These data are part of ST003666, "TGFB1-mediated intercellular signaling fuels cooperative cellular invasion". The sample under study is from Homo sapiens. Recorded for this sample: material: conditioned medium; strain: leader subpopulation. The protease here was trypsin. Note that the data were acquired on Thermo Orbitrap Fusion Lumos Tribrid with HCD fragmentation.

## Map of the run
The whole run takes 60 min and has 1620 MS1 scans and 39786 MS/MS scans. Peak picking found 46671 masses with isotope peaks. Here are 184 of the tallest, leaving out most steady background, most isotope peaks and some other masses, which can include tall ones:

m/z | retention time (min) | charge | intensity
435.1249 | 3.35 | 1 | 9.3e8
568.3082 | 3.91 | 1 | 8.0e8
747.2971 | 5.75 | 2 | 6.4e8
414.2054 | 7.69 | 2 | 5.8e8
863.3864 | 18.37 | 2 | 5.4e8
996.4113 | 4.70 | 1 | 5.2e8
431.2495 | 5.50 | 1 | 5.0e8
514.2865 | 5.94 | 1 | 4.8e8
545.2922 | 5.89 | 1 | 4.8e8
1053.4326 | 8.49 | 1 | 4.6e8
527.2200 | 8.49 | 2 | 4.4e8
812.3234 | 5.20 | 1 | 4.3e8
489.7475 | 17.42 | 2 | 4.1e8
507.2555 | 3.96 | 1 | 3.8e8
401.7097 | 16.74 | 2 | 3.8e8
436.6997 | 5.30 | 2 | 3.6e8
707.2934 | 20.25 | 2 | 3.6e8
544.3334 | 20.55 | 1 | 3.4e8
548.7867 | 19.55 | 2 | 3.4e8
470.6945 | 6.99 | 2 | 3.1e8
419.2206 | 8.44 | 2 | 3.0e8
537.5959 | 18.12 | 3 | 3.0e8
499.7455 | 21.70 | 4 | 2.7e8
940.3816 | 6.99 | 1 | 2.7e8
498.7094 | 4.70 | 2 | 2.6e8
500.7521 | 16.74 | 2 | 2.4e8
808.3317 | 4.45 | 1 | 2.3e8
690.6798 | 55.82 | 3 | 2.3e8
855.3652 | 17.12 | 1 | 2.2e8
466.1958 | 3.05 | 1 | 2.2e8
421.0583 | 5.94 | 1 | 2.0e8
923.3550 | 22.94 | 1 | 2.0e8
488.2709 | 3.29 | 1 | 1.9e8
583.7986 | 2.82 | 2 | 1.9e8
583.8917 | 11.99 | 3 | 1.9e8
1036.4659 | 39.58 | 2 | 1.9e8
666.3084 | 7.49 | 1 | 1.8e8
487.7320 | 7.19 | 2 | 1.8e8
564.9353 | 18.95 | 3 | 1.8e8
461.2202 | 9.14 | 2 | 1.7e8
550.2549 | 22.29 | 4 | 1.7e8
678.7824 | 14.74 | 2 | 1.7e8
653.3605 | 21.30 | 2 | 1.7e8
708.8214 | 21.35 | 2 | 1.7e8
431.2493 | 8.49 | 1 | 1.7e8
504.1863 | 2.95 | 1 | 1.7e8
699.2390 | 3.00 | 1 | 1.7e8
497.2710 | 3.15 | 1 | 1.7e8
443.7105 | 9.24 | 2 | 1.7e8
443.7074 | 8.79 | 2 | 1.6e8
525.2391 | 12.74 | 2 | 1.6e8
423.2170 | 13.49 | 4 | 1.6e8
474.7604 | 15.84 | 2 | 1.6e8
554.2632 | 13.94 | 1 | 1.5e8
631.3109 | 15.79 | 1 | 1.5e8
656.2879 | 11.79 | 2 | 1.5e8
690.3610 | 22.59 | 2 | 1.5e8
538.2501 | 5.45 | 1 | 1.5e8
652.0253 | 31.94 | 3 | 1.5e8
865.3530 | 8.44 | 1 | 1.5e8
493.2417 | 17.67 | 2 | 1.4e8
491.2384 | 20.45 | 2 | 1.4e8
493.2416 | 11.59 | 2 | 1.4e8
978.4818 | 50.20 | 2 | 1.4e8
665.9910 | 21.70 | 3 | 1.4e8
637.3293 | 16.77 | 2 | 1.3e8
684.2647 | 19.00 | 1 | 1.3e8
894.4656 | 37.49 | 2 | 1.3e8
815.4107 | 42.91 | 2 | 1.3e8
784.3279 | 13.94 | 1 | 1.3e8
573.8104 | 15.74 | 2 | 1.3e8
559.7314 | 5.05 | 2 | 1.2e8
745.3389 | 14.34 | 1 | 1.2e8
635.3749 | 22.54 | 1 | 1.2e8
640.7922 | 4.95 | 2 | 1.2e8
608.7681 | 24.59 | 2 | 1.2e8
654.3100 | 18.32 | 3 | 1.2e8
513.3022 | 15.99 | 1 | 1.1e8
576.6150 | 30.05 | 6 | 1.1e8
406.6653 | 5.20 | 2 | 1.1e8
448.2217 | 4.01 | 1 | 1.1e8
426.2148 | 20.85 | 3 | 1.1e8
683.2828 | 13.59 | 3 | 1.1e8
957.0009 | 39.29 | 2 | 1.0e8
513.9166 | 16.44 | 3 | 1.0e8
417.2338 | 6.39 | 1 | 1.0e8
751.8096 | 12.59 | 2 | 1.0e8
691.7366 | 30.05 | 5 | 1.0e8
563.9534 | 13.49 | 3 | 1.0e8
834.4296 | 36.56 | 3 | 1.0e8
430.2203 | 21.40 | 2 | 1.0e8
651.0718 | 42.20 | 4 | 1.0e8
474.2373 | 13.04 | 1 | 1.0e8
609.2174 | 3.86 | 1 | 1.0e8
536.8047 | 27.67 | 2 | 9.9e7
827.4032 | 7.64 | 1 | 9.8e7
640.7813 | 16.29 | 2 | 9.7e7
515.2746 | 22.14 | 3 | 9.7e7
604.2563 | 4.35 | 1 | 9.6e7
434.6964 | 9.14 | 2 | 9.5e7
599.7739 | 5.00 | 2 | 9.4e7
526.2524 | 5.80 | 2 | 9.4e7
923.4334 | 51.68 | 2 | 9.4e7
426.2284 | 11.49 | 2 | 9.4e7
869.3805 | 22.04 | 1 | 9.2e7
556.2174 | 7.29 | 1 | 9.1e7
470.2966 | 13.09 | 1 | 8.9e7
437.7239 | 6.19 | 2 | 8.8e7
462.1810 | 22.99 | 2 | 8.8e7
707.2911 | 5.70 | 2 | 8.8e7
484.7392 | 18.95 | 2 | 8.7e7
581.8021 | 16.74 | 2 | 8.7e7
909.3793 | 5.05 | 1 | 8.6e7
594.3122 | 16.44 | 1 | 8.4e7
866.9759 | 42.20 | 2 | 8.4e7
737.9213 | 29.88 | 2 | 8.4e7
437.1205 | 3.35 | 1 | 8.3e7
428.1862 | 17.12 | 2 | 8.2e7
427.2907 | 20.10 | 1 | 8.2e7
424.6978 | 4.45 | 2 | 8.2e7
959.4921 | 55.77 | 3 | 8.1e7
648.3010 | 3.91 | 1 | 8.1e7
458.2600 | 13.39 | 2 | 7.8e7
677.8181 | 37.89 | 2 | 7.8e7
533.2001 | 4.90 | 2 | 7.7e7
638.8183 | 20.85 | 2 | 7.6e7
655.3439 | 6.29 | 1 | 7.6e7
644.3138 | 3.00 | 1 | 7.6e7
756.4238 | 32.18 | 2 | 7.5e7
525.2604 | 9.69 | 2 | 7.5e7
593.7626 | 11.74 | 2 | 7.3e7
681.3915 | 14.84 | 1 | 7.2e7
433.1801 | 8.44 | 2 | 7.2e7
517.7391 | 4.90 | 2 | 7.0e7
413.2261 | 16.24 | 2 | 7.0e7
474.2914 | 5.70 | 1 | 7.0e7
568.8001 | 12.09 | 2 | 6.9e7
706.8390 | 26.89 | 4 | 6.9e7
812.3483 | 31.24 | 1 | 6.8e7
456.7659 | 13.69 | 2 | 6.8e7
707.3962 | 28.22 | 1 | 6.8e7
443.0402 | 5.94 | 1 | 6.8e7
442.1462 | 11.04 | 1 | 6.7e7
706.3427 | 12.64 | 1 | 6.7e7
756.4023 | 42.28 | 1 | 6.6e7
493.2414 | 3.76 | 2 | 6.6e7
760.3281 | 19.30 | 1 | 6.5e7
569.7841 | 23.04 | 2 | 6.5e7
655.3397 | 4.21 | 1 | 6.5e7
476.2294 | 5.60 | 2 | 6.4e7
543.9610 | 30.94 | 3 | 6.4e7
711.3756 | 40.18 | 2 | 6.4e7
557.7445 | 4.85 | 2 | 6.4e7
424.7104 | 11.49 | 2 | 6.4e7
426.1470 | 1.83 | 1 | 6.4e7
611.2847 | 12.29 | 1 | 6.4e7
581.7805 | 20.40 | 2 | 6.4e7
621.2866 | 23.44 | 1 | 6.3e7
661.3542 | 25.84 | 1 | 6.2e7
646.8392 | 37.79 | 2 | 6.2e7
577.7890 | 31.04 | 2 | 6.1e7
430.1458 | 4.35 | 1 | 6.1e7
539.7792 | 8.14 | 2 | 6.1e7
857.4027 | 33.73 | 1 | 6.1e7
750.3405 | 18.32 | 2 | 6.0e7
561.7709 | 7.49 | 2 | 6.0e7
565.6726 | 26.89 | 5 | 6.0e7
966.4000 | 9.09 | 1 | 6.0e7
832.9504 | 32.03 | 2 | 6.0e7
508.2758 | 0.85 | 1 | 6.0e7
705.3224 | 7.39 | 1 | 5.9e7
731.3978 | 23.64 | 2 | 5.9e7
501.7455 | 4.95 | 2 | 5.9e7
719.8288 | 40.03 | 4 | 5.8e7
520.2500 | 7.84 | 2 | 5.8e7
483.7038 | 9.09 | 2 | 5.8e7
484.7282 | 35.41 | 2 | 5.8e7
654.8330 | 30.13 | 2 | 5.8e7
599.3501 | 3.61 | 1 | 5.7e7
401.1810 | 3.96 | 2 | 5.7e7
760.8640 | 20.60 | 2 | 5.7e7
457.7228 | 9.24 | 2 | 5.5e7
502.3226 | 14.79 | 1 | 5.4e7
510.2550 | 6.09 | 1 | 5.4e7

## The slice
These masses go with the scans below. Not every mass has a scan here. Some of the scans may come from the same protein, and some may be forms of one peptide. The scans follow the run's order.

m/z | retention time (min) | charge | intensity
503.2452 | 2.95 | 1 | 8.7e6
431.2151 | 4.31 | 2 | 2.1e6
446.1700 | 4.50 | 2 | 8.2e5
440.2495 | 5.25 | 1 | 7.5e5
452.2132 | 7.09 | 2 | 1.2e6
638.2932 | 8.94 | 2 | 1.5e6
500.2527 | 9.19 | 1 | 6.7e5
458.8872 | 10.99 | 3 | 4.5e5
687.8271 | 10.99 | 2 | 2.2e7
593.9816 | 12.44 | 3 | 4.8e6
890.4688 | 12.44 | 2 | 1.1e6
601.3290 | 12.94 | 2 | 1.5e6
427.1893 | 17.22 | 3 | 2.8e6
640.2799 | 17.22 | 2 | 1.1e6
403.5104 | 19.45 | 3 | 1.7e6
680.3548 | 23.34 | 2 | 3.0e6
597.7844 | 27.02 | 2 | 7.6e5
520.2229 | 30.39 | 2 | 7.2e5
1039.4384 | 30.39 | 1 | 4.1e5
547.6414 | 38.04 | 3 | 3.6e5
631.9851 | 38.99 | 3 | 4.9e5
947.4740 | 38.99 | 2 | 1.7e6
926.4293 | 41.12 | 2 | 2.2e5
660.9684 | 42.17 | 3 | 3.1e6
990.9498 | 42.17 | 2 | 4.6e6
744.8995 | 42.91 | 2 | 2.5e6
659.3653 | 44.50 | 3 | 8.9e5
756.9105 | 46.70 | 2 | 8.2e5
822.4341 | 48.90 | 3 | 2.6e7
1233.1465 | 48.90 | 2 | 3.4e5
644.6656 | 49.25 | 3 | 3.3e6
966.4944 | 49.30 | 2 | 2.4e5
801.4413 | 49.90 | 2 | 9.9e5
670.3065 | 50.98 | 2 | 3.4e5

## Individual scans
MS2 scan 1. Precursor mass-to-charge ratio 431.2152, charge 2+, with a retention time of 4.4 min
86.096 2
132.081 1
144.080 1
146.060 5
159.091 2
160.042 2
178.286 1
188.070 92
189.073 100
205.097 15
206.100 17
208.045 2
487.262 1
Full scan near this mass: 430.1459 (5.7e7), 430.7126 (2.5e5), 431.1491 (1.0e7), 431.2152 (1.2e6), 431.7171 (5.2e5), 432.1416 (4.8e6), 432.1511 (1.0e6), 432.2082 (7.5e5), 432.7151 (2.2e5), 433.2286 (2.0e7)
First choice: C(+57.02)TIGPASR (tentative)
Peak annotations:
86.096 L/I immonium
487.262 y5

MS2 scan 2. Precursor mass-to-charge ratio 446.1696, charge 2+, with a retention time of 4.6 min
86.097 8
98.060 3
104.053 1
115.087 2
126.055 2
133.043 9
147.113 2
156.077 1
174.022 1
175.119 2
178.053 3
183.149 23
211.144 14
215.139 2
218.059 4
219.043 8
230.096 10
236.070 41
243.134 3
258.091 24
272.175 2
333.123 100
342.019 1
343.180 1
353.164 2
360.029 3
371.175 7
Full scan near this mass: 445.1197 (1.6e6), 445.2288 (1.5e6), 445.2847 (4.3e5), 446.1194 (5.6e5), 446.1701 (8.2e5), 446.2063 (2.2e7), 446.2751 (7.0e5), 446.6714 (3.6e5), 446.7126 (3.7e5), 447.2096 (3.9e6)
First choice: no peptide assigned

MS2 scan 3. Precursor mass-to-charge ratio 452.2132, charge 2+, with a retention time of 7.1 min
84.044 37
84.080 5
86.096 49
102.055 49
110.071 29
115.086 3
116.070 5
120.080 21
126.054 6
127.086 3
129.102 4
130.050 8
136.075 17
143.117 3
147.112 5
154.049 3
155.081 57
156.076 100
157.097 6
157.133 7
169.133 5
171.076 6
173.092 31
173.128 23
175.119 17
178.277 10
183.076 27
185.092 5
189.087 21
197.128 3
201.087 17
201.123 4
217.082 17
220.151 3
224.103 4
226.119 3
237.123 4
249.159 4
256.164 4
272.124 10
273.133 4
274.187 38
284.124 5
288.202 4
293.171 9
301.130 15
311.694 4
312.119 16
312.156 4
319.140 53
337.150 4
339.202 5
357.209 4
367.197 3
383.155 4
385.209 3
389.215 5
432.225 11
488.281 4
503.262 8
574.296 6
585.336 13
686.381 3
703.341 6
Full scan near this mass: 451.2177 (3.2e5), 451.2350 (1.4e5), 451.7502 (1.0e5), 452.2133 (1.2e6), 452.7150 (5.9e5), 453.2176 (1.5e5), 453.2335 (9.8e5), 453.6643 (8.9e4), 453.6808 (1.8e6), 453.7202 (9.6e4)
First choice: EAEAAIYH (confident)
Peak annotations:
84.044 E-H2O immonium
86.096 L/I immonium
102.055 a1
110.071 H immonium
136.075 Y immonium
156.076 y1
173.092 a2
183.076 b2-H2O
201.087 b2
256.164 internal AAI
272.124 internal AEA
301.130 y2-H2O
312.119 b3-H2O
319.140 y2
383.155 b4-H2O
385.209 internal EAAI
432.225 y3
503.262 y4
574.296 y5
703.341 y6

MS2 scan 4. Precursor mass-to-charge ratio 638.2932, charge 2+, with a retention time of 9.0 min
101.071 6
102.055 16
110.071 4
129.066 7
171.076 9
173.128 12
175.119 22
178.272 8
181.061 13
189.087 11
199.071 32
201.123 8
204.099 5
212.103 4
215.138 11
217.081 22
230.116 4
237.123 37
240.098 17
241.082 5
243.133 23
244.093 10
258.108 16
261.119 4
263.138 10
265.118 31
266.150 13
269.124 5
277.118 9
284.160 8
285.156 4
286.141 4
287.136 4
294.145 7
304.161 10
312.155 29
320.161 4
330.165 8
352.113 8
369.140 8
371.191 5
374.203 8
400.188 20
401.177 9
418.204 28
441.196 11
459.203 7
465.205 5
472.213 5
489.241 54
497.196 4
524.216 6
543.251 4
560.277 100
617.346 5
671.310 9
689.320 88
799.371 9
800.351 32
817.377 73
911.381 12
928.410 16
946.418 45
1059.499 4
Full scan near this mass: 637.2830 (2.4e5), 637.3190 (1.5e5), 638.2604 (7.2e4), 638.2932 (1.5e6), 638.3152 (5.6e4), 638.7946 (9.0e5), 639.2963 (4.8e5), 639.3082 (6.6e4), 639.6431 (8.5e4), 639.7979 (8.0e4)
First choice: ESLEQEAANER (confident)
Peak annotations:
101.071 Q immonium
102.055 a1
173.128 internal SL-CO
175.119 y1
189.087 a2
199.071 b2-H2O
201.123 internal SL
215.138 internal LE-CO
217.081 b2
240.098 internal EQ-H2O
243.133 internal LE
244.093 internal NE
258.108 internal EQ
287.136 y2-NH3
304.161 y2
312.155 b3-H2O
330.165 b3
371.191 internal LEQ
400.188 y3-H2O
401.177 y3-NH3
418.204 y3
441.196 b4-H2O
459.203 b4
465.205 y8-NH3++
472.213 y4-NH3
489.241 y4
543.251 y5-NH3
560.277 y5
671.310 y6-H2O
689.320 y6
799.371 y7-H2O
800.351 y7-NH3
817.377 y7
928.410 y8-H2O
946.418 y8
1059.499 y9

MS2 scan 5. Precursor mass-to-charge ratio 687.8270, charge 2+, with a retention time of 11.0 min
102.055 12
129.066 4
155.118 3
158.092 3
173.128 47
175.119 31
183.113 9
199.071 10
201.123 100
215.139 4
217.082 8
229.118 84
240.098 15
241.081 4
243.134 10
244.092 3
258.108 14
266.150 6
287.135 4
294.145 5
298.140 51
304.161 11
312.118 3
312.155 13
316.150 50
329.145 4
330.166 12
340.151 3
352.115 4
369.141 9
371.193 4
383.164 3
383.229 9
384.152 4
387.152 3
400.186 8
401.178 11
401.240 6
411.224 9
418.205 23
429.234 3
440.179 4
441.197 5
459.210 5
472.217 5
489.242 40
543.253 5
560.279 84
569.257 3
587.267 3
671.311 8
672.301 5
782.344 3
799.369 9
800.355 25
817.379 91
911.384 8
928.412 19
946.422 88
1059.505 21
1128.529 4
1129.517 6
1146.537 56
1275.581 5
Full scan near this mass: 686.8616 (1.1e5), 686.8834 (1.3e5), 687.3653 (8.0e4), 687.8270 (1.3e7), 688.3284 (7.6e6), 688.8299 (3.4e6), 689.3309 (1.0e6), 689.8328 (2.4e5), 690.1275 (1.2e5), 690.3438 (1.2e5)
Relative to scan 4, this peptide measures about 99.07 Da heavier. The peaks in common include that scan's y1, y2, y3, y4, y5, y7, y8 and y9. Shifted by that mass: that scan's b2 to 316.150 (b3 here), b3 to 429.234 (b4 here).
First choice: VESLEQEAANER (confident)
Peak annotations:
102.055 E immonium
158.092 y1-NH3
175.119 y1
199.071 internal ES-H2O
201.123 a2
215.139 internal LE-CO
217.082 internal ES
229.118 b2
240.098 internal EQ-H2O
243.134 internal LE
244.092 internal NE
258.108 internal EQ
287.135 y2-NH3
298.140 b3-H2O
304.161 y2
312.155 internal ESL-H2O
316.150 b3
329.145 internal QEA
330.166 internal ESL
369.141 internal EQE-H2O
371.193 internal LEQ
387.152 internal EQE
401.178 y3-NH3
401.240 a4
411.224 b4-H2O
418.205 y3
429.234 b4
459.210 internal ESLE
472.217 y4-NH3
489.242 y4
543.253 y5-NH3
560.279 y5
671.311 y6-H2O
672.301 y6-NH3
799.369 y7-H2O
800.355 y7-NH3
817.379 y7
928.412 y8-H2O
946.422 y8
1059.505 y9
1128.529 y10-H2O
1129.517 y10-NH3
1146.537 y10
1275.581 y11

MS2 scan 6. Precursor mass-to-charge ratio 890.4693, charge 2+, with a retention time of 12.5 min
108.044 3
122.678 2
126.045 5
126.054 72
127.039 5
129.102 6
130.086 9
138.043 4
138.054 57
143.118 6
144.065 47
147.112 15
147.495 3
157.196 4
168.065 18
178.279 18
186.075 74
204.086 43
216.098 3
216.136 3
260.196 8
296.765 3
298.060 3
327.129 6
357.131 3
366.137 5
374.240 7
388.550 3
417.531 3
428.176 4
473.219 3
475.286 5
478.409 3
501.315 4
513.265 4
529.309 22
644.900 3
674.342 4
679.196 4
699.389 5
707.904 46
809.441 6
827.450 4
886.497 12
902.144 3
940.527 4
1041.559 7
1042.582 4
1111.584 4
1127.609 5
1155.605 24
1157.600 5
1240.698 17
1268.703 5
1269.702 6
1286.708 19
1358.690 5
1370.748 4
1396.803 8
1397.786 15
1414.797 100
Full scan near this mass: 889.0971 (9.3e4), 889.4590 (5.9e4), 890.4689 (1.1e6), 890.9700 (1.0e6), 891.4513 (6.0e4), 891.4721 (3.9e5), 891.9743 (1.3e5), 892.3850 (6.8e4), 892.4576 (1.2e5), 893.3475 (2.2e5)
First choice: GLTTRPGSGLTNIK with O-linked sugar of composition HexNAc1Hex1 (+365.132 Da) (unlocalised) (fairly confident)
Peak annotations:
129.102 y1-H2O
130.086 y1-NH3
138.054 ox HexNAc fragment
143.118 a2
144.065 ox HexNAc fragment
147.112 y1
168.065 ox HexNAc-2H2O
186.075 ox HexNAc-H2O
204.086 ox HexNAc
216.098 internal TN
260.196 y2
366.137 ox HexHexNAc
374.240 y3
475.286 y4
501.315 a5
513.265 internal PGSGLT
529.309 b5
707.904 Y0++
809.441 b9-H2O
827.450 b9
886.497 y9
940.527 b10
1041.559 b11
1042.582 y10
1127.609 a12
1155.605 b12
1240.698 a13
1268.703 b13
1269.702 b13 iso1
1414.797 Y0

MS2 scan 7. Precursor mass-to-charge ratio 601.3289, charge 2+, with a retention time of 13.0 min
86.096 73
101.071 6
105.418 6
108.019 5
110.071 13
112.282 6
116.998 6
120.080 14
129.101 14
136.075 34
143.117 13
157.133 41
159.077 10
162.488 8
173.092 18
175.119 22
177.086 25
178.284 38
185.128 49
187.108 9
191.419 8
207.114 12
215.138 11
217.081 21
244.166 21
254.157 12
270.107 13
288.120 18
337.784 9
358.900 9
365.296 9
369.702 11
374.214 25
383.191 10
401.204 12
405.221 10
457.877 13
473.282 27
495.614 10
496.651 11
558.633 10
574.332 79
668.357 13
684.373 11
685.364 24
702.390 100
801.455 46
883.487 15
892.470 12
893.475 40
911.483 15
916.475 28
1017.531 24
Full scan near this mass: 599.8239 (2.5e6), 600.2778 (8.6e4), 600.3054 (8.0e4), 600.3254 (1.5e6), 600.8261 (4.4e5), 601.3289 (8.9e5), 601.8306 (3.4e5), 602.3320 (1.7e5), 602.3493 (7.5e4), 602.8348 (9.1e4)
First choice: LATDVQTVAQR (confident)
Peak annotations:
86.096 L/I immonium
101.071 Q immonium
157.133 a2
173.092 internal AT
175.119 y1
185.128 b2
217.081 internal TD
270.107 internal ATD-H2O
288.120 internal ATD
374.214 y3
383.191 b4-H2O
401.204 b4
473.282 y4
574.332 y5
684.373 y6-H2O
685.364 y6-NH3
702.390 y6
801.455 y7
916.475 y8
1017.531 y9

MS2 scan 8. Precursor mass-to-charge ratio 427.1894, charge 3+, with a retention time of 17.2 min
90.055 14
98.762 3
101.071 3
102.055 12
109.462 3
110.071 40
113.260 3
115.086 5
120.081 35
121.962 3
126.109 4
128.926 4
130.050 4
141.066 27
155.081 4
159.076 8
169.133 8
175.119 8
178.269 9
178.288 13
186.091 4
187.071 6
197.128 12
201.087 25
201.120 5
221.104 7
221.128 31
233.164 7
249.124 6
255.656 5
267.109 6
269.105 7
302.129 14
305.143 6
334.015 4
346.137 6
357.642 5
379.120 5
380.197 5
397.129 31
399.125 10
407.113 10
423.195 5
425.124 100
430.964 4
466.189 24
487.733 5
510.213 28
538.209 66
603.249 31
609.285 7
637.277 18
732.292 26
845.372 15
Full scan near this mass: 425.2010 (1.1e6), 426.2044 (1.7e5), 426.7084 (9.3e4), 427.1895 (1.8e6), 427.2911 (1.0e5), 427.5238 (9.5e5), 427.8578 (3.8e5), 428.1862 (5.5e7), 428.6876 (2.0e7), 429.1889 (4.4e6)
First choice: ADTFLEHMC(+57.02)R (confident)
Peak annotations:
102.055 E immonium
110.071 H immonium
120.081 F immonium
159.076 a2
175.119 y1
187.071 b2
302.129 y4++
357.642 y5-H2O++
423.195 y6++
466.189 y3
603.249 y4
732.292 y5
845.372 y6

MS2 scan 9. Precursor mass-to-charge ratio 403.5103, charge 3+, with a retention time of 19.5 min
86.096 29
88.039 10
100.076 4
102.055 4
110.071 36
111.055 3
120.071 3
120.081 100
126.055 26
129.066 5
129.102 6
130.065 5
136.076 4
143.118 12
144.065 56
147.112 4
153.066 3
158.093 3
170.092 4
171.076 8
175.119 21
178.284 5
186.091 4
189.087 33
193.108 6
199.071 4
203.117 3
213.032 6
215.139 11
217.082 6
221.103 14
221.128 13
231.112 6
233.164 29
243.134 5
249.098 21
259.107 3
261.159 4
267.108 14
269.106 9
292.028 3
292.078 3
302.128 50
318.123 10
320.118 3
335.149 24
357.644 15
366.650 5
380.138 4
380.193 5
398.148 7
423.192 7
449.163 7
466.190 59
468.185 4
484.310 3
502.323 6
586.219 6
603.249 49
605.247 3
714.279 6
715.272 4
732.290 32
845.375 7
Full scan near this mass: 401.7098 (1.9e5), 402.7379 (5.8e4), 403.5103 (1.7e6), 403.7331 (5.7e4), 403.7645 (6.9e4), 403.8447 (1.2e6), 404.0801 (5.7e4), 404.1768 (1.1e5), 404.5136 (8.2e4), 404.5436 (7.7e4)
Against scan 8, the neutral mass is about 71.04 Da lighter. Recurring here: that scan's y1, y3, y4, y4++, y5, y6 and y6++.
First choice: DTFLEHMC(+57.02)R (confident)
Peak annotations:
86.096 L/I immonium
88.039 a1
102.055 E immonium
110.071 H immonium
120.081 F immonium
158.093 y1-NH3
175.119 y1
189.087 a2
199.071 b2-H2O
215.139 internal LE-CO
217.082 b2
233.164 internal FL-CO
243.134 internal LE
249.098 internal EH-H2O
261.159 internal FL
267.108 internal EH
269.106 internal HM
292.078 internal MC(+57.02)
302.128 y4++
318.123 y2-NH3
335.149 y2
357.644 y5-H2O++
366.650 y5++
380.138 internal EHM-H2O
380.193 internal LEH
398.148 internal EHM
423.192 y6++
449.163 y3-NH3
466.190 y3
586.219 y4-NH3
603.249 y4
714.279 y5-H2O
732.290 y5
845.375 y6

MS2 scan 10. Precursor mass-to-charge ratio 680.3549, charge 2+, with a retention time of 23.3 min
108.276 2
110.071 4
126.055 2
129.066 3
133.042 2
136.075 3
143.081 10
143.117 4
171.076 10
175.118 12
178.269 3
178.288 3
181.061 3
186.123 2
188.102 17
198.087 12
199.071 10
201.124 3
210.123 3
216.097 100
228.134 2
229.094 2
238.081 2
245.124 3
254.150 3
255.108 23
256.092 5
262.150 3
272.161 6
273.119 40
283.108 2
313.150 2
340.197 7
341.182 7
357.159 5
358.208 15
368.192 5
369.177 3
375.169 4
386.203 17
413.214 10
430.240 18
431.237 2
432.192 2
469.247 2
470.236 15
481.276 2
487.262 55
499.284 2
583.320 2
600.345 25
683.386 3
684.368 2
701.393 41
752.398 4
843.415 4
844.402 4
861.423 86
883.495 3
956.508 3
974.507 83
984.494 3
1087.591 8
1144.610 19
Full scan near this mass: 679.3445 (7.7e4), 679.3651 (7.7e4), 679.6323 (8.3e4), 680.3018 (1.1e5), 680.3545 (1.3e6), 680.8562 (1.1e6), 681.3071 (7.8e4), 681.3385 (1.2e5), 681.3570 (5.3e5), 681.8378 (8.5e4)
First choice: NTGIIC(+57.02)TIGPASR (confident)
Peak annotations:
133.042 C(cam) immonium
175.118 y1
188.102 a2
198.087 b2-H2O
199.071 b2-NH3
216.097 b2
245.124 a3
254.150 internal TGI-H2O
255.108 b3-H2O
256.092 b3-NH3
262.150 y2
272.161 internal TGI
273.119 b3
313.150 internal GPAS
357.159 internal IC(+57.02)T-H2O
358.208 a4
368.192 b4-H2O
369.177 b4-NH3
375.169 internal IC(+57.02)T
386.203 b4
413.214 y4-NH3
430.240 y4
432.192 internal C(+57.02)TIG
469.247 y5-H2O
470.236 y5-NH3
481.276 b5-H2O
487.262 y5
499.284 b5
583.320 y6-NH3
600.345 y6
683.386 y7-H2O
684.368 y7-NH3
701.393 y7
843.415 y8-H2O
844.402 y8-NH3
861.423 y8
974.507 y9
1087.591 y10
1144.610 y11

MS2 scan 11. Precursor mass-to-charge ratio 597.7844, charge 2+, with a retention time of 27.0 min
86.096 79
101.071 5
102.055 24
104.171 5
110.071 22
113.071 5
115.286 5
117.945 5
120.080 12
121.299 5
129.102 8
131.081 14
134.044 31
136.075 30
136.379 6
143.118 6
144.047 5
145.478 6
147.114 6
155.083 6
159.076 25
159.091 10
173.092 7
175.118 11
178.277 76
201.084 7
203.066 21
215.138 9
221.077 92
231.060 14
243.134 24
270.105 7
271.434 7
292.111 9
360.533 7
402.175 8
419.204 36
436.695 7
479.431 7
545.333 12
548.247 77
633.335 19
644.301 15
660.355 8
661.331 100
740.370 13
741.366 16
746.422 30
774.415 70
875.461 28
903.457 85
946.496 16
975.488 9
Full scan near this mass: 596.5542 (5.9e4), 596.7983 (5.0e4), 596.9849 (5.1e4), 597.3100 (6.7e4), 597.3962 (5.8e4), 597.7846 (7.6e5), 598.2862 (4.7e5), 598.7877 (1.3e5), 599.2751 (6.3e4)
First choice: RFDEILEASD (confident)
Peak annotations:
86.096 L/I immonium
102.055 E immonium
120.080 F immonium
131.081 internal AS-CO
134.044 y1
159.076 internal AS
203.066 y2-H2O
215.138 internal EI-CO
221.077 y2
243.134 internal EI
292.111 y3
402.175 b3-NH3
419.204 b3
548.247 b4
633.335 a5
644.301 b5-NH3
661.331 b5
746.422 a6
774.415 b6
875.461 a7
903.457 b7

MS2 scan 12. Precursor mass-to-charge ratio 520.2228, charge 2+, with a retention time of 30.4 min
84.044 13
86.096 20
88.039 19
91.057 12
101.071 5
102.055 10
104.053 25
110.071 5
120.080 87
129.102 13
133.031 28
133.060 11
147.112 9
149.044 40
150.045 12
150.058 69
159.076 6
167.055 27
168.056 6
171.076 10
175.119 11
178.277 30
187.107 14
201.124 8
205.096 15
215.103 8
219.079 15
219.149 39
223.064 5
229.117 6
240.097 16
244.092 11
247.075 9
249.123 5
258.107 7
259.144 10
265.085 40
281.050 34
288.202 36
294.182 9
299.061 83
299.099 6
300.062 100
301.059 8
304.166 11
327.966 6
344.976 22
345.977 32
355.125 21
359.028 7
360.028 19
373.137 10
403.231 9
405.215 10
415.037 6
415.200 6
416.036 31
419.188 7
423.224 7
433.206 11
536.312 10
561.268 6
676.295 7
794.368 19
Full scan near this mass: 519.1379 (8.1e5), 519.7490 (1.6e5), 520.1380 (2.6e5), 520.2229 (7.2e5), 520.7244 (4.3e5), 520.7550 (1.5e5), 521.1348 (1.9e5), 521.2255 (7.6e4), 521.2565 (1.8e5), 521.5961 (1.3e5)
First choice: FGVEQDVDM (confident)
Peak annotations:
84.044 E-H2O immonium
88.039 D immonium
101.071 Q immonium
102.055 E immonium
104.053 M immonium
120.080 F immonium
150.058 y1
205.096 b2
247.075 y2-H2O
265.085 y2
304.166 b3
355.125 internal EQD-H2O
373.137 internal EQD
405.215 a4
415.200 b4-H2O
433.206 b4
561.268 b5
676.295 b6

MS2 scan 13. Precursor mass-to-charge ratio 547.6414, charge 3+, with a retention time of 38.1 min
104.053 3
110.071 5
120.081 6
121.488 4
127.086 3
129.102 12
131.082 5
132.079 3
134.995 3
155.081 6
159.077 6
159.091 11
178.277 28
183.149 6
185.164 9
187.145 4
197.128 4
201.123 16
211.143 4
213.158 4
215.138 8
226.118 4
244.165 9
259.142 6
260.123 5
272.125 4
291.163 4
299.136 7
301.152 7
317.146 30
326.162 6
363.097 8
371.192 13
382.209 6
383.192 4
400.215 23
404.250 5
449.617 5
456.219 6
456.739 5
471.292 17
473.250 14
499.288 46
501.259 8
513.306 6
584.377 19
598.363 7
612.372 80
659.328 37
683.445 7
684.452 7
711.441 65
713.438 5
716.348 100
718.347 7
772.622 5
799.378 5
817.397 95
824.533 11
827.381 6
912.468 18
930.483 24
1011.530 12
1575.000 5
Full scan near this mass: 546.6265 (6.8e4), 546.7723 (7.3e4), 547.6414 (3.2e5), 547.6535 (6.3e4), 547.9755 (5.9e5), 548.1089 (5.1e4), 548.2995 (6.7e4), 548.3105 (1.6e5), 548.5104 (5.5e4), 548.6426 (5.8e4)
First choice: KGDVVIVLTGWRPGSG (confident)
Peak annotations:
127.086 internal PG-CO
131.082 internal TG-CO
155.081 internal PG
159.077 internal TG
159.091 W immonium
185.164 internal VI-CO
187.145 internal LT-CO
197.128 internal LT-H2O
213.158 internal VI
215.138 internal LT
272.125 internal GDV
299.136 y4-H2O
301.152 b3
317.146 y4
371.192 internal GDVV
382.209 b4-H2O
383.192 b4-NH3
400.215 b4
404.250 b8-NH3++
456.219 y5-NH3
456.739 y9-H2O++
471.292 a5
473.250 y5
499.288 b5
501.259 internal TGWR
584.377 a6
612.372 b6
659.328 y6
683.445 a7
711.441 b7
716.348 y7
817.397 y8
824.533 b8
912.468 y9-H2O
930.483 y9
1011.530 y10-H2O

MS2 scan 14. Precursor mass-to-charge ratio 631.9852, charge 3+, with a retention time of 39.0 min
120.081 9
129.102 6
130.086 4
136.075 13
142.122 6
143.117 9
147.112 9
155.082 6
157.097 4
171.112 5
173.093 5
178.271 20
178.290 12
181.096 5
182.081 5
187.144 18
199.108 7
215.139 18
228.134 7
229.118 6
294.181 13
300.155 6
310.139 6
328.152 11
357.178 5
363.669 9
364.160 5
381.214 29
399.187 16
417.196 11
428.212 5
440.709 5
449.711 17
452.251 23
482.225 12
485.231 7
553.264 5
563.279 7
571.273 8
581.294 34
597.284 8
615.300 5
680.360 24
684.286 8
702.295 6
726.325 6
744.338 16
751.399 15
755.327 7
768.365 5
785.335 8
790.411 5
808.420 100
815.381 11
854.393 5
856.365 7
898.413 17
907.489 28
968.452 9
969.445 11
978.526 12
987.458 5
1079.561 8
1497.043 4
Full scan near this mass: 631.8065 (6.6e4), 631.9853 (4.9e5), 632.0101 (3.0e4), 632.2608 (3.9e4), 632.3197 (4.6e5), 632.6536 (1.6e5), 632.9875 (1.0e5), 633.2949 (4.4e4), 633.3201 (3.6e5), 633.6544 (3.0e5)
First choice: ITSDPTEATAVGAVEASFK (confident)
Peak annotations:
120.081 F immonium
129.102 y1-H2O
130.086 y1-NH3
143.117 internal AV-CO
147.112 y1
155.082 internal AT-H2O
157.097 internal VG
171.112 internal AV
173.093 internal AT
181.096 internal PT-H2O
187.144 a2
199.108 internal PT
215.139 b2
228.134 internal AVG
229.118 internal VE
294.181 y2
300.155 internal AVE
310.139 internal PTE-H2O
328.152 internal PTE
357.178 internal GAVE
381.214 y3
399.187 b4-H2O
417.196 b4
452.251 y4
563.279 y5-H2O
571.273 internal PTEATA
581.294 y5
597.284 b6-H2O
615.300 b6
680.360 y6
726.325 b7-H2O
744.338 b7
751.399 y7
790.411 y8-H2O
808.420 y8
815.381 b8
898.413 b9-H2O
907.489 y9
969.445 b10-H2O
978.526 y10
987.458 b10

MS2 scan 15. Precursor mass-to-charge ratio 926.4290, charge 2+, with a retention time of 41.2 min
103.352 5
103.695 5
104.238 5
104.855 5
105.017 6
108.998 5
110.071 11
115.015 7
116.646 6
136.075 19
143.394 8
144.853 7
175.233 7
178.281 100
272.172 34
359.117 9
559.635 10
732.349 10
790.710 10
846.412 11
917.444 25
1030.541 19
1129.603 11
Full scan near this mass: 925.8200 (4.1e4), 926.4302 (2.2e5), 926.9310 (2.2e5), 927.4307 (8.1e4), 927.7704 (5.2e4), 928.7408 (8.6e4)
First choice: QNYSDDVLANMISEPR (fairly confident)
Peak annotations:
136.075 Y immonium
272.172 y2
846.412 y7
917.444 y8
1030.541 y9
1129.603 y10

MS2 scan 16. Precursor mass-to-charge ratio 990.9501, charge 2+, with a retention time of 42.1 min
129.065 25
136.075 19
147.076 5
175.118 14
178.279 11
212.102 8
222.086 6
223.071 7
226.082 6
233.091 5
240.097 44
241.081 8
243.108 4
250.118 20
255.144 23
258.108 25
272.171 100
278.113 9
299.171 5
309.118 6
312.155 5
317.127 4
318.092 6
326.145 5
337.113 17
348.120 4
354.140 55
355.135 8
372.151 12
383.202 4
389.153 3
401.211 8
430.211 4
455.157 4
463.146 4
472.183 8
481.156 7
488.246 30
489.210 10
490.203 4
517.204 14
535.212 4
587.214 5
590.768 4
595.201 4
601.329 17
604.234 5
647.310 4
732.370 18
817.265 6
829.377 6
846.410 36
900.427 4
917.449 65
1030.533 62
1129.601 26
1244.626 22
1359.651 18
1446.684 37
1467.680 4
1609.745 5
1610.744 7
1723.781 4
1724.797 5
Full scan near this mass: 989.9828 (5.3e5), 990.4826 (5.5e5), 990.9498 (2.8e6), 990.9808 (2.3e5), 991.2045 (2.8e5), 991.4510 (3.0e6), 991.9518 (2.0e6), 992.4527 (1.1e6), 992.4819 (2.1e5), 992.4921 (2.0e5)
Compared with scan 15, the neutral mass is about 129.04 Da heavier. Shared peaks include scan 15's y2, y7, y8, y9 and y10.
First choice: EQNYSDDVLANMISEPR (confident)
Peak annotations:
136.075 Y immonium
175.118 y1
240.097 b2-H2O
241.081 b2-NH3
243.108 internal QN
250.118 internal NY-CO
255.144 y2-NH3
258.108 b2
272.171 y2
278.113 internal NY
299.171 internal LAN
317.127 internal ANM
318.092 internal SDD
354.140 b3-H2O
372.151 b3
383.202 y3-H2O
401.211 y3
430.211 internal LANM
481.156 internal YSDD
488.246 y4
517.204 b4-H2O
535.212 b4
601.329 y5
604.234 b5-H2O
732.370 y6
829.377 y7-NH3
846.410 y7
900.427 y8-NH3
917.449 y8
1030.533 y9
1129.601 y10
1244.626 y11
1359.651 y12
1446.684 y13
1609.745 y14
1610.744 y14 iso1
1723.781 y15
1724.797 y15 iso1

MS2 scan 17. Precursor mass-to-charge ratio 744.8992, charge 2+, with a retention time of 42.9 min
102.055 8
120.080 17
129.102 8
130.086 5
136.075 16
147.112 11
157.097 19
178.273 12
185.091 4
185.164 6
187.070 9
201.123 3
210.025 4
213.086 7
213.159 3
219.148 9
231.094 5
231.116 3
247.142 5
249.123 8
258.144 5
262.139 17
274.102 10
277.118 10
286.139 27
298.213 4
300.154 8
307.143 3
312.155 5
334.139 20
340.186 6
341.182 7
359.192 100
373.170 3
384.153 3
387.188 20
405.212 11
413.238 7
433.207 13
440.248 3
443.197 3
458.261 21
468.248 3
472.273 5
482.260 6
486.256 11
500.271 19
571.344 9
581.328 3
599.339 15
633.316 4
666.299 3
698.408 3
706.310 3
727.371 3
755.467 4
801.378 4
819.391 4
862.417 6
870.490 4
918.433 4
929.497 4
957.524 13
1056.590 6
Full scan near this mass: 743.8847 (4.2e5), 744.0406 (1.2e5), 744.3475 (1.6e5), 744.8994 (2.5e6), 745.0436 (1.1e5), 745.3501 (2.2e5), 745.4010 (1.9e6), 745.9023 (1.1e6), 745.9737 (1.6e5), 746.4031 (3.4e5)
First choice: VGEFVSDALLVPDK (confident)
Peak annotations:
102.055 E immonium
120.080 F immonium
129.102 a2
130.086 y1-NH3
147.112 y1
157.097 b2
185.091 internal PD-CO
185.164 internal LV-CO
187.070 internal GE
213.086 internal PD
213.159 internal LV
219.148 internal FV-CO
247.142 internal FV
249.123 internal EF-CO
258.144 a3
262.139 y2
274.102 internal SDA
277.118 internal EF
286.139 b3
298.213 internal ALL
300.154 internal DAL
312.155 internal VPD
334.139 internal GEF
341.182 y3-H2O
359.192 y3
373.170 internal VSDA
387.188 internal SDAL
405.212 a4
413.238 internal DALL
433.207 b4
440.248 y4-H2O
458.261 y4
571.344 y5
755.467 y7
870.490 y8
957.524 y9
1056.590 y10

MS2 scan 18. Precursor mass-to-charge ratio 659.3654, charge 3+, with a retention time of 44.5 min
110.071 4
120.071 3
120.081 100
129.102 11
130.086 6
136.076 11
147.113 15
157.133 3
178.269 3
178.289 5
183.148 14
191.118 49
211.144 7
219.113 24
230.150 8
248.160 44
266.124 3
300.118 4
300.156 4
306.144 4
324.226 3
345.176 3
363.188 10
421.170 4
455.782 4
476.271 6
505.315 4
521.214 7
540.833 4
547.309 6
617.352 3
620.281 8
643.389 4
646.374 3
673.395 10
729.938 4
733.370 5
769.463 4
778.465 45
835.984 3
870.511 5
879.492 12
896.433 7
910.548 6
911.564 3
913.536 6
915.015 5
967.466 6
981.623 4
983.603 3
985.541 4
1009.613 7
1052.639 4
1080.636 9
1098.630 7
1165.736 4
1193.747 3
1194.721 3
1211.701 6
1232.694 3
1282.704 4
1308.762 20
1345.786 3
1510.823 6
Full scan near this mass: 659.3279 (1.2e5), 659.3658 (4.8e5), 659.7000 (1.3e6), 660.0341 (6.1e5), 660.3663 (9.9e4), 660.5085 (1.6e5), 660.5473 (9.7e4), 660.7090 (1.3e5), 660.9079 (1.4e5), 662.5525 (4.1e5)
First choice: FASDPILYRPVAVALDTK (confident)
Peak annotations:
120.081 F immonium
129.102 y1-H2O
130.086 y1-NH3
136.076 Y immonium
147.113 y1
183.148 internal PI-CO
191.118 a2
211.144 internal PI
219.113 b2
230.150 y2-H2O
248.160 y2
300.118 internal SDP
300.156 internal ALD
306.144 b3
324.226 internal PIL
345.176 y3-H2O
363.188 y3
421.170 b4
476.271 y4
547.309 y5
643.389 internal PILYR
646.374 y6
673.395 y12++
729.938 y13++
769.463 y14-H2O++
778.465 y14++
835.984 y15++
879.492 y16++
913.536 y9
915.015 y17++
1232.694 y11
1345.786 y12

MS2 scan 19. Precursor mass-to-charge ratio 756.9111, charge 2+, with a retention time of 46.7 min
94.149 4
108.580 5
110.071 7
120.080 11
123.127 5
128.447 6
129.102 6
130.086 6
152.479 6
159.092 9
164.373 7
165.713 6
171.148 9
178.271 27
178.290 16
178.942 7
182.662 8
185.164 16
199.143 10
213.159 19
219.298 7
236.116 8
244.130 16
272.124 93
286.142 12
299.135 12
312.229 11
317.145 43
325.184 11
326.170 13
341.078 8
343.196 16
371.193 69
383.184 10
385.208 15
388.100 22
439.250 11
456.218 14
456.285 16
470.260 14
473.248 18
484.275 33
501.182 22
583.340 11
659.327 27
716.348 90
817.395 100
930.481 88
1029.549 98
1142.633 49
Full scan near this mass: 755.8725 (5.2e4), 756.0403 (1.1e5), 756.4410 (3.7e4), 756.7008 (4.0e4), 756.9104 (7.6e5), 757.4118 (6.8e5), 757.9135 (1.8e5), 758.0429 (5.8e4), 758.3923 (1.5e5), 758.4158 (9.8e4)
Compared with scan 13, this peptide measures about 128.09 Da lighter. Shared peaks include scan 13's y4, y5, y6, y7, y8 and y9. Shifted by that mass: that scan's b4 to 272.124 (b3 here), b5 to 371.193 (b4 here), b6 to 484.275 (b5 here), b7 to 583.340 (b6 here).
First choice: GDVVIVLTGWRPGSG (confident)
Peak annotations:
159.092 W immonium
171.148 internal VV-CO
185.164 internal VI-CO
199.143 internal VV
213.159 internal VI
244.130 a3
272.124 b3
299.135 y4-H2O
312.229 internal VVI
317.145 y4
343.196 a4
371.193 b4
456.218 y5-NH3
456.285 a5
473.248 y5
484.275 b5
583.340 b6
659.327 y6
716.348 y7
817.395 y8
930.481 y9
1029.549 y10
1142.633 y11

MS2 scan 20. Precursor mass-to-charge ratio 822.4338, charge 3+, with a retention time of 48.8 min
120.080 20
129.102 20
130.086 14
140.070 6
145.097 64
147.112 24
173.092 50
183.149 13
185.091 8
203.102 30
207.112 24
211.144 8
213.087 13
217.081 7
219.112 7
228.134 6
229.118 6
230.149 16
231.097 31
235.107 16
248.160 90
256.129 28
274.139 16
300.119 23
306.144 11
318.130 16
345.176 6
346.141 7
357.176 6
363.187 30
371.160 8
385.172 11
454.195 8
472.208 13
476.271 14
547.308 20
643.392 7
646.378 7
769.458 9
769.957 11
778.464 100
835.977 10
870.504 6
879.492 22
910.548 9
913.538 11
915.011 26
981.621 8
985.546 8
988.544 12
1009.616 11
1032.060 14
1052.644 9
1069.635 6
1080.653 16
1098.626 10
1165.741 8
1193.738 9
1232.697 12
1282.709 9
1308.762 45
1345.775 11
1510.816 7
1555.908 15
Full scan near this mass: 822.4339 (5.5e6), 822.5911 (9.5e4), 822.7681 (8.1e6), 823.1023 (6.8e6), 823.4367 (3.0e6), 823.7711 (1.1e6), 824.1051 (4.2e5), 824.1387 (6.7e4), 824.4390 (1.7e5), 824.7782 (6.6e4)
Against scan 18, the neutral mass is about 489.21 Da heavier. Shared peaks include that scan's y6, y9, y11, y12, y14++, y15++, y16++ and y17++.
First choice: TATESFASDPILYRPVAVALDTK (confident)
Peak annotations:
120.080 F immonium
129.102 y1-H2O
130.086 y1-NH3
145.097 a2
147.112 y1
173.092 b2
183.149 internal PI-CO
185.091 internal DP-CO
203.102 internal TE-CO
207.112 internal SF-CO
211.144 internal PI
213.087 internal DP
217.081 internal ES
219.112 internal FA
229.118 internal LD
230.149 y2-H2O
231.097 internal TE
235.107 internal SF
248.160 y2
256.129 b3-H2O
274.139 b3
300.119 internal SDP
306.144 internal SFA
318.130 internal TES
345.176 y3-H2O
363.187 y3
385.172 b4-H2O
472.208 b5-H2O
476.271 y4
547.308 y5
643.392 internal PILYR
646.378 y6
769.458 y14-H2O++
769.957 y14-H2O++ iso1
778.464 y14++
835.977 y15++
879.492 y16++
913.538 y9
915.011 y17++
988.544 y18++
1032.060 y19++
1069.635 y10
1232.697 y11
1345.775 y12
1555.908 y14

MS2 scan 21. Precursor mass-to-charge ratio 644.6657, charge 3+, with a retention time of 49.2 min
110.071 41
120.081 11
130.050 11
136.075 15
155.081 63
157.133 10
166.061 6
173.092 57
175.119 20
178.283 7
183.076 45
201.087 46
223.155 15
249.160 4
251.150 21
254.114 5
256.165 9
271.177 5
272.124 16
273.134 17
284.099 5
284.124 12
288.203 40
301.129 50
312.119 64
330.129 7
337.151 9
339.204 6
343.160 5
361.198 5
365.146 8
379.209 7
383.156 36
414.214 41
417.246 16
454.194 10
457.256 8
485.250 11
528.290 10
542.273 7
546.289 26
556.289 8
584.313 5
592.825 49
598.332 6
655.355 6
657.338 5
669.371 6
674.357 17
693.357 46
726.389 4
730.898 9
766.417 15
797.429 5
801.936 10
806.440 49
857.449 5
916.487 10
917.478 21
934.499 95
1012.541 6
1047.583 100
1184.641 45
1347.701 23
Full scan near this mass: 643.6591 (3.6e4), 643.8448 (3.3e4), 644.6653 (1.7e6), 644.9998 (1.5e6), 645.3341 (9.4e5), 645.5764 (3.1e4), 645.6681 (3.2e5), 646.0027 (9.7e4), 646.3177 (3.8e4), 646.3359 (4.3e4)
Relative to scan 3, this peptide measures about 1028.56 Da heavier. The peaks in common include that scan's b2. Moved by the same mass: that scan's y1 to 1184.641 (y9 here), y2 to 1347.701 (y10 here).
First choice: EAEAAIYHLQLFEELR (confident)
Peak annotations:
110.071 H immonium
120.081 F immonium
136.075 Y immonium
173.092 a2
175.119 y1
183.076 b2-H2O
201.087 b2
223.155 internal HL-CO
251.150 internal HL
254.114 internal AEA-H2O
256.165 internal AAI
271.177 y2-NH3
272.124 internal AEA
273.134 internal YH-CO
288.203 y2
301.129 internal YH
312.119 b3-H2O
330.129 b3
343.160 internal AEAA
379.209 internal HLQ
383.156 b4-H2O
414.214 internal IYH
417.246 y3
454.194 b5-H2O
485.250 internal AIYH
542.273 internal YHLQ
546.289 y4
584.313 y9-NH3++
592.825 y9++
674.357 y10++
693.357 y5
730.898 y11++
766.417 y12++
801.936 y13++
806.440 y6
857.449 y14-H2O++
916.487 y7-H2O
917.478 y7-NH3
934.499 y7
1047.583 y8
1184.641 y9
1347.701 y10

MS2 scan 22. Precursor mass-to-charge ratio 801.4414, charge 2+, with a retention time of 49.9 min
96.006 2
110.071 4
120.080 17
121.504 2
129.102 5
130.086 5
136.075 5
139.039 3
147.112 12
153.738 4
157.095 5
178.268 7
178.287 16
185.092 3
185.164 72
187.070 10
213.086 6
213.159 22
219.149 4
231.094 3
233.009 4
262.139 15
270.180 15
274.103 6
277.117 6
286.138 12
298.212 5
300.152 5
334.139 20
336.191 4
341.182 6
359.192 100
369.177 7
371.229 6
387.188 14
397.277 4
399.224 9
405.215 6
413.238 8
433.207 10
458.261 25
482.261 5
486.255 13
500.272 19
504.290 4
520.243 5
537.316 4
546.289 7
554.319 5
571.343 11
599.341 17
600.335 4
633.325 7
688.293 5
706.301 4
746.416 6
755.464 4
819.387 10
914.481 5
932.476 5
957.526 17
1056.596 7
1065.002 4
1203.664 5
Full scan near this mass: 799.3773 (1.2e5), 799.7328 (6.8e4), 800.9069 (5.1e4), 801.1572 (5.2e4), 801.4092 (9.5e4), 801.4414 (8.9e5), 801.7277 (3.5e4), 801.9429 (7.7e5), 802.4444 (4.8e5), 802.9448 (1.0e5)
Compared with scan 17, the neutral mass is about 113.08 Da heavier. Recurring here: that scan's y1, y2, y3, y4, y5, y7, y9 and y10. Shifted by that mass: scan 17's b2 to 270.180 (b3 here), b3 to 399.224 (b4 here), b4 to 546.289 (b5 here).
First choice: LVGEFVSDALLVPDK (confident)
Peak annotations:
120.080 F immonium
129.102 y1-H2O
130.086 y1-NH3
147.112 y1
157.095 internal VG
185.092 internal PD-CO
185.164 a2
187.070 internal GE
213.086 internal PD
213.159 b2
262.139 y2
270.180 b3
274.103 internal SDA
277.117 internal EF
286.138 internal VGE
298.212 internal ALL
300.152 internal DAL
334.139 internal GEF
341.182 y3-H2O
359.192 y3
371.229 a4
387.188 internal SDAL
397.277 internal ALLV
399.224 b4
413.238 internal DALL
433.207 internal VGEF
458.261 y4
546.289 b5
554.319 y5-NH3
571.343 y5
755.464 y7
957.526 y9
1056.596 y10
1203.664 y11

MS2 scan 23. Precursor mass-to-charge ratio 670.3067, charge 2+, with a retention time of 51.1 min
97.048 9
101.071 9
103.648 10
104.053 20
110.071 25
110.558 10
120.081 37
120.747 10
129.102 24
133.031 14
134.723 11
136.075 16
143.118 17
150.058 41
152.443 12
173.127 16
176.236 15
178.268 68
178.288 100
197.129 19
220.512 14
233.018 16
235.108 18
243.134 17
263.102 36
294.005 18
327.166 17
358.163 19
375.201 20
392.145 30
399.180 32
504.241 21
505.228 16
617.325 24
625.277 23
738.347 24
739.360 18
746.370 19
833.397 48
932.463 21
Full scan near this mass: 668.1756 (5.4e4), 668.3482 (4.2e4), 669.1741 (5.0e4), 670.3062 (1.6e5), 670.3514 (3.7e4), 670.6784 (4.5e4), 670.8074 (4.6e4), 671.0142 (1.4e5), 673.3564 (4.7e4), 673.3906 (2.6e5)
First choice: FDEILEASDGIM (leaning)
Peak annotations:
104.053 M immonium
120.081 F immonium
150.058 y1
235.108 a2
263.102 b2
358.163 internal DEI
392.145 b3
505.228 b4

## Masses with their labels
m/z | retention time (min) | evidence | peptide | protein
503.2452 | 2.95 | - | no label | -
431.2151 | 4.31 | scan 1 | C(+57.02)TIGPASR (uncertain) | PKM, if the peptide is right
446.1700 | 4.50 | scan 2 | no label | -
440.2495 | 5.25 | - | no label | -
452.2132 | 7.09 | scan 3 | EAEAAIYH | PKM
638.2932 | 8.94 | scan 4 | ESLEQEAANER | APP
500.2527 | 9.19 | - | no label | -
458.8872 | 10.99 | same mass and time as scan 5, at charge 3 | VESLEQEAANER | APP
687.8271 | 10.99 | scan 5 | VESLEQEAANER | APP
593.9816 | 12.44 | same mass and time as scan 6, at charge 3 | GLTTRPGSGLTNIK, carrying O-linked sugar of composition HexNAc1Hex1 (+365.132 Da) at an undetermined site | APP
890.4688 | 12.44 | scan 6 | GLTTRPGSGLTNIK, carrying O-linked sugar of composition HexNAc1Hex1 (+365.132 Da) at an undetermined site | APP
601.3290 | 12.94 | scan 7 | LATDVQTVAQR | PSMB3
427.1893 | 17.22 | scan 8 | ADTFLEHMC(+57.02)R | PKM
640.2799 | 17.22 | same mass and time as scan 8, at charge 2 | ADTFLEHMC(+57.02)R | PKM
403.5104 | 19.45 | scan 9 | DTFLEHMC(+57.02)R | PKM
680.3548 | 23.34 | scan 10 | NTGIIC(+57.02)TIGPASR | PKM
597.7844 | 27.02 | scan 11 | RFDEILEASD | PKM
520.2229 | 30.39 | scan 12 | FGVEQDVDM | PKM
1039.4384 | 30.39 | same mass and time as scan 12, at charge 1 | FGVEQDVDM | PKM
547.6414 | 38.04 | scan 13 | KGDVVIVLTGWRPGSG | PKM
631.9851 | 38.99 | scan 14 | ITSDPTEATAVGAVEASFK | PKM
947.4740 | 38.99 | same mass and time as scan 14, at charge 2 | ITSDPTEATAVGAVEASFK | PKM
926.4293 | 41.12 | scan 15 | QNYSDDVLANMISEPR | APP
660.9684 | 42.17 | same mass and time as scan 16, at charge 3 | EQNYSDDVLANMISEPR | APP
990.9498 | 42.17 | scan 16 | EQNYSDDVLANMISEPR | APP
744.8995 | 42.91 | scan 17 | VGEFVSDALLVPDK | APP
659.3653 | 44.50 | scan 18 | FASDPILYRPVAVALDTK | PKM
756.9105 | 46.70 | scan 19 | GDVVIVLTGWRPGSG | PKM
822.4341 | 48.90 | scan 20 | TATESFASDPILYRPVAVALDTK | PKM
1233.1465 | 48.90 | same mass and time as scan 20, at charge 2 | TATESFASDPILYRPVAVALDTK | PKM
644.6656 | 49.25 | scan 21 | EAEAAIYHLQLFEELR | PKM
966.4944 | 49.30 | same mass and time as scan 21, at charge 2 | EAEAAIYHLQLFEELR | PKM
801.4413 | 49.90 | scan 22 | LVGEFVSDALLVPDK | APP
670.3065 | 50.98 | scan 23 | FDEILEASDGIM (uncertain) | PKM, if the peptide is right

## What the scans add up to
- Scans 3, 8, 9, 10, 11, 12, 13, 14, 18, 19, 20 and 21: 12 peptides of Pyruvate kinase PKM (PKM, P14618). These scans cover residues 23-32, 44-56, 93-115, 231-239, 279-288, 384-399, 404-422 and 505-520 of its 531 residues. Scans 1 and 23 may belong here too.
- Scans 4, 5, 6, 15, 16, 17 and 22: 7 peptides of Amyloid-beta precursor protein (APP, P05067). These scans cover residues 118-132, 439-450, 569-585 and 649-662 of its 770 residues.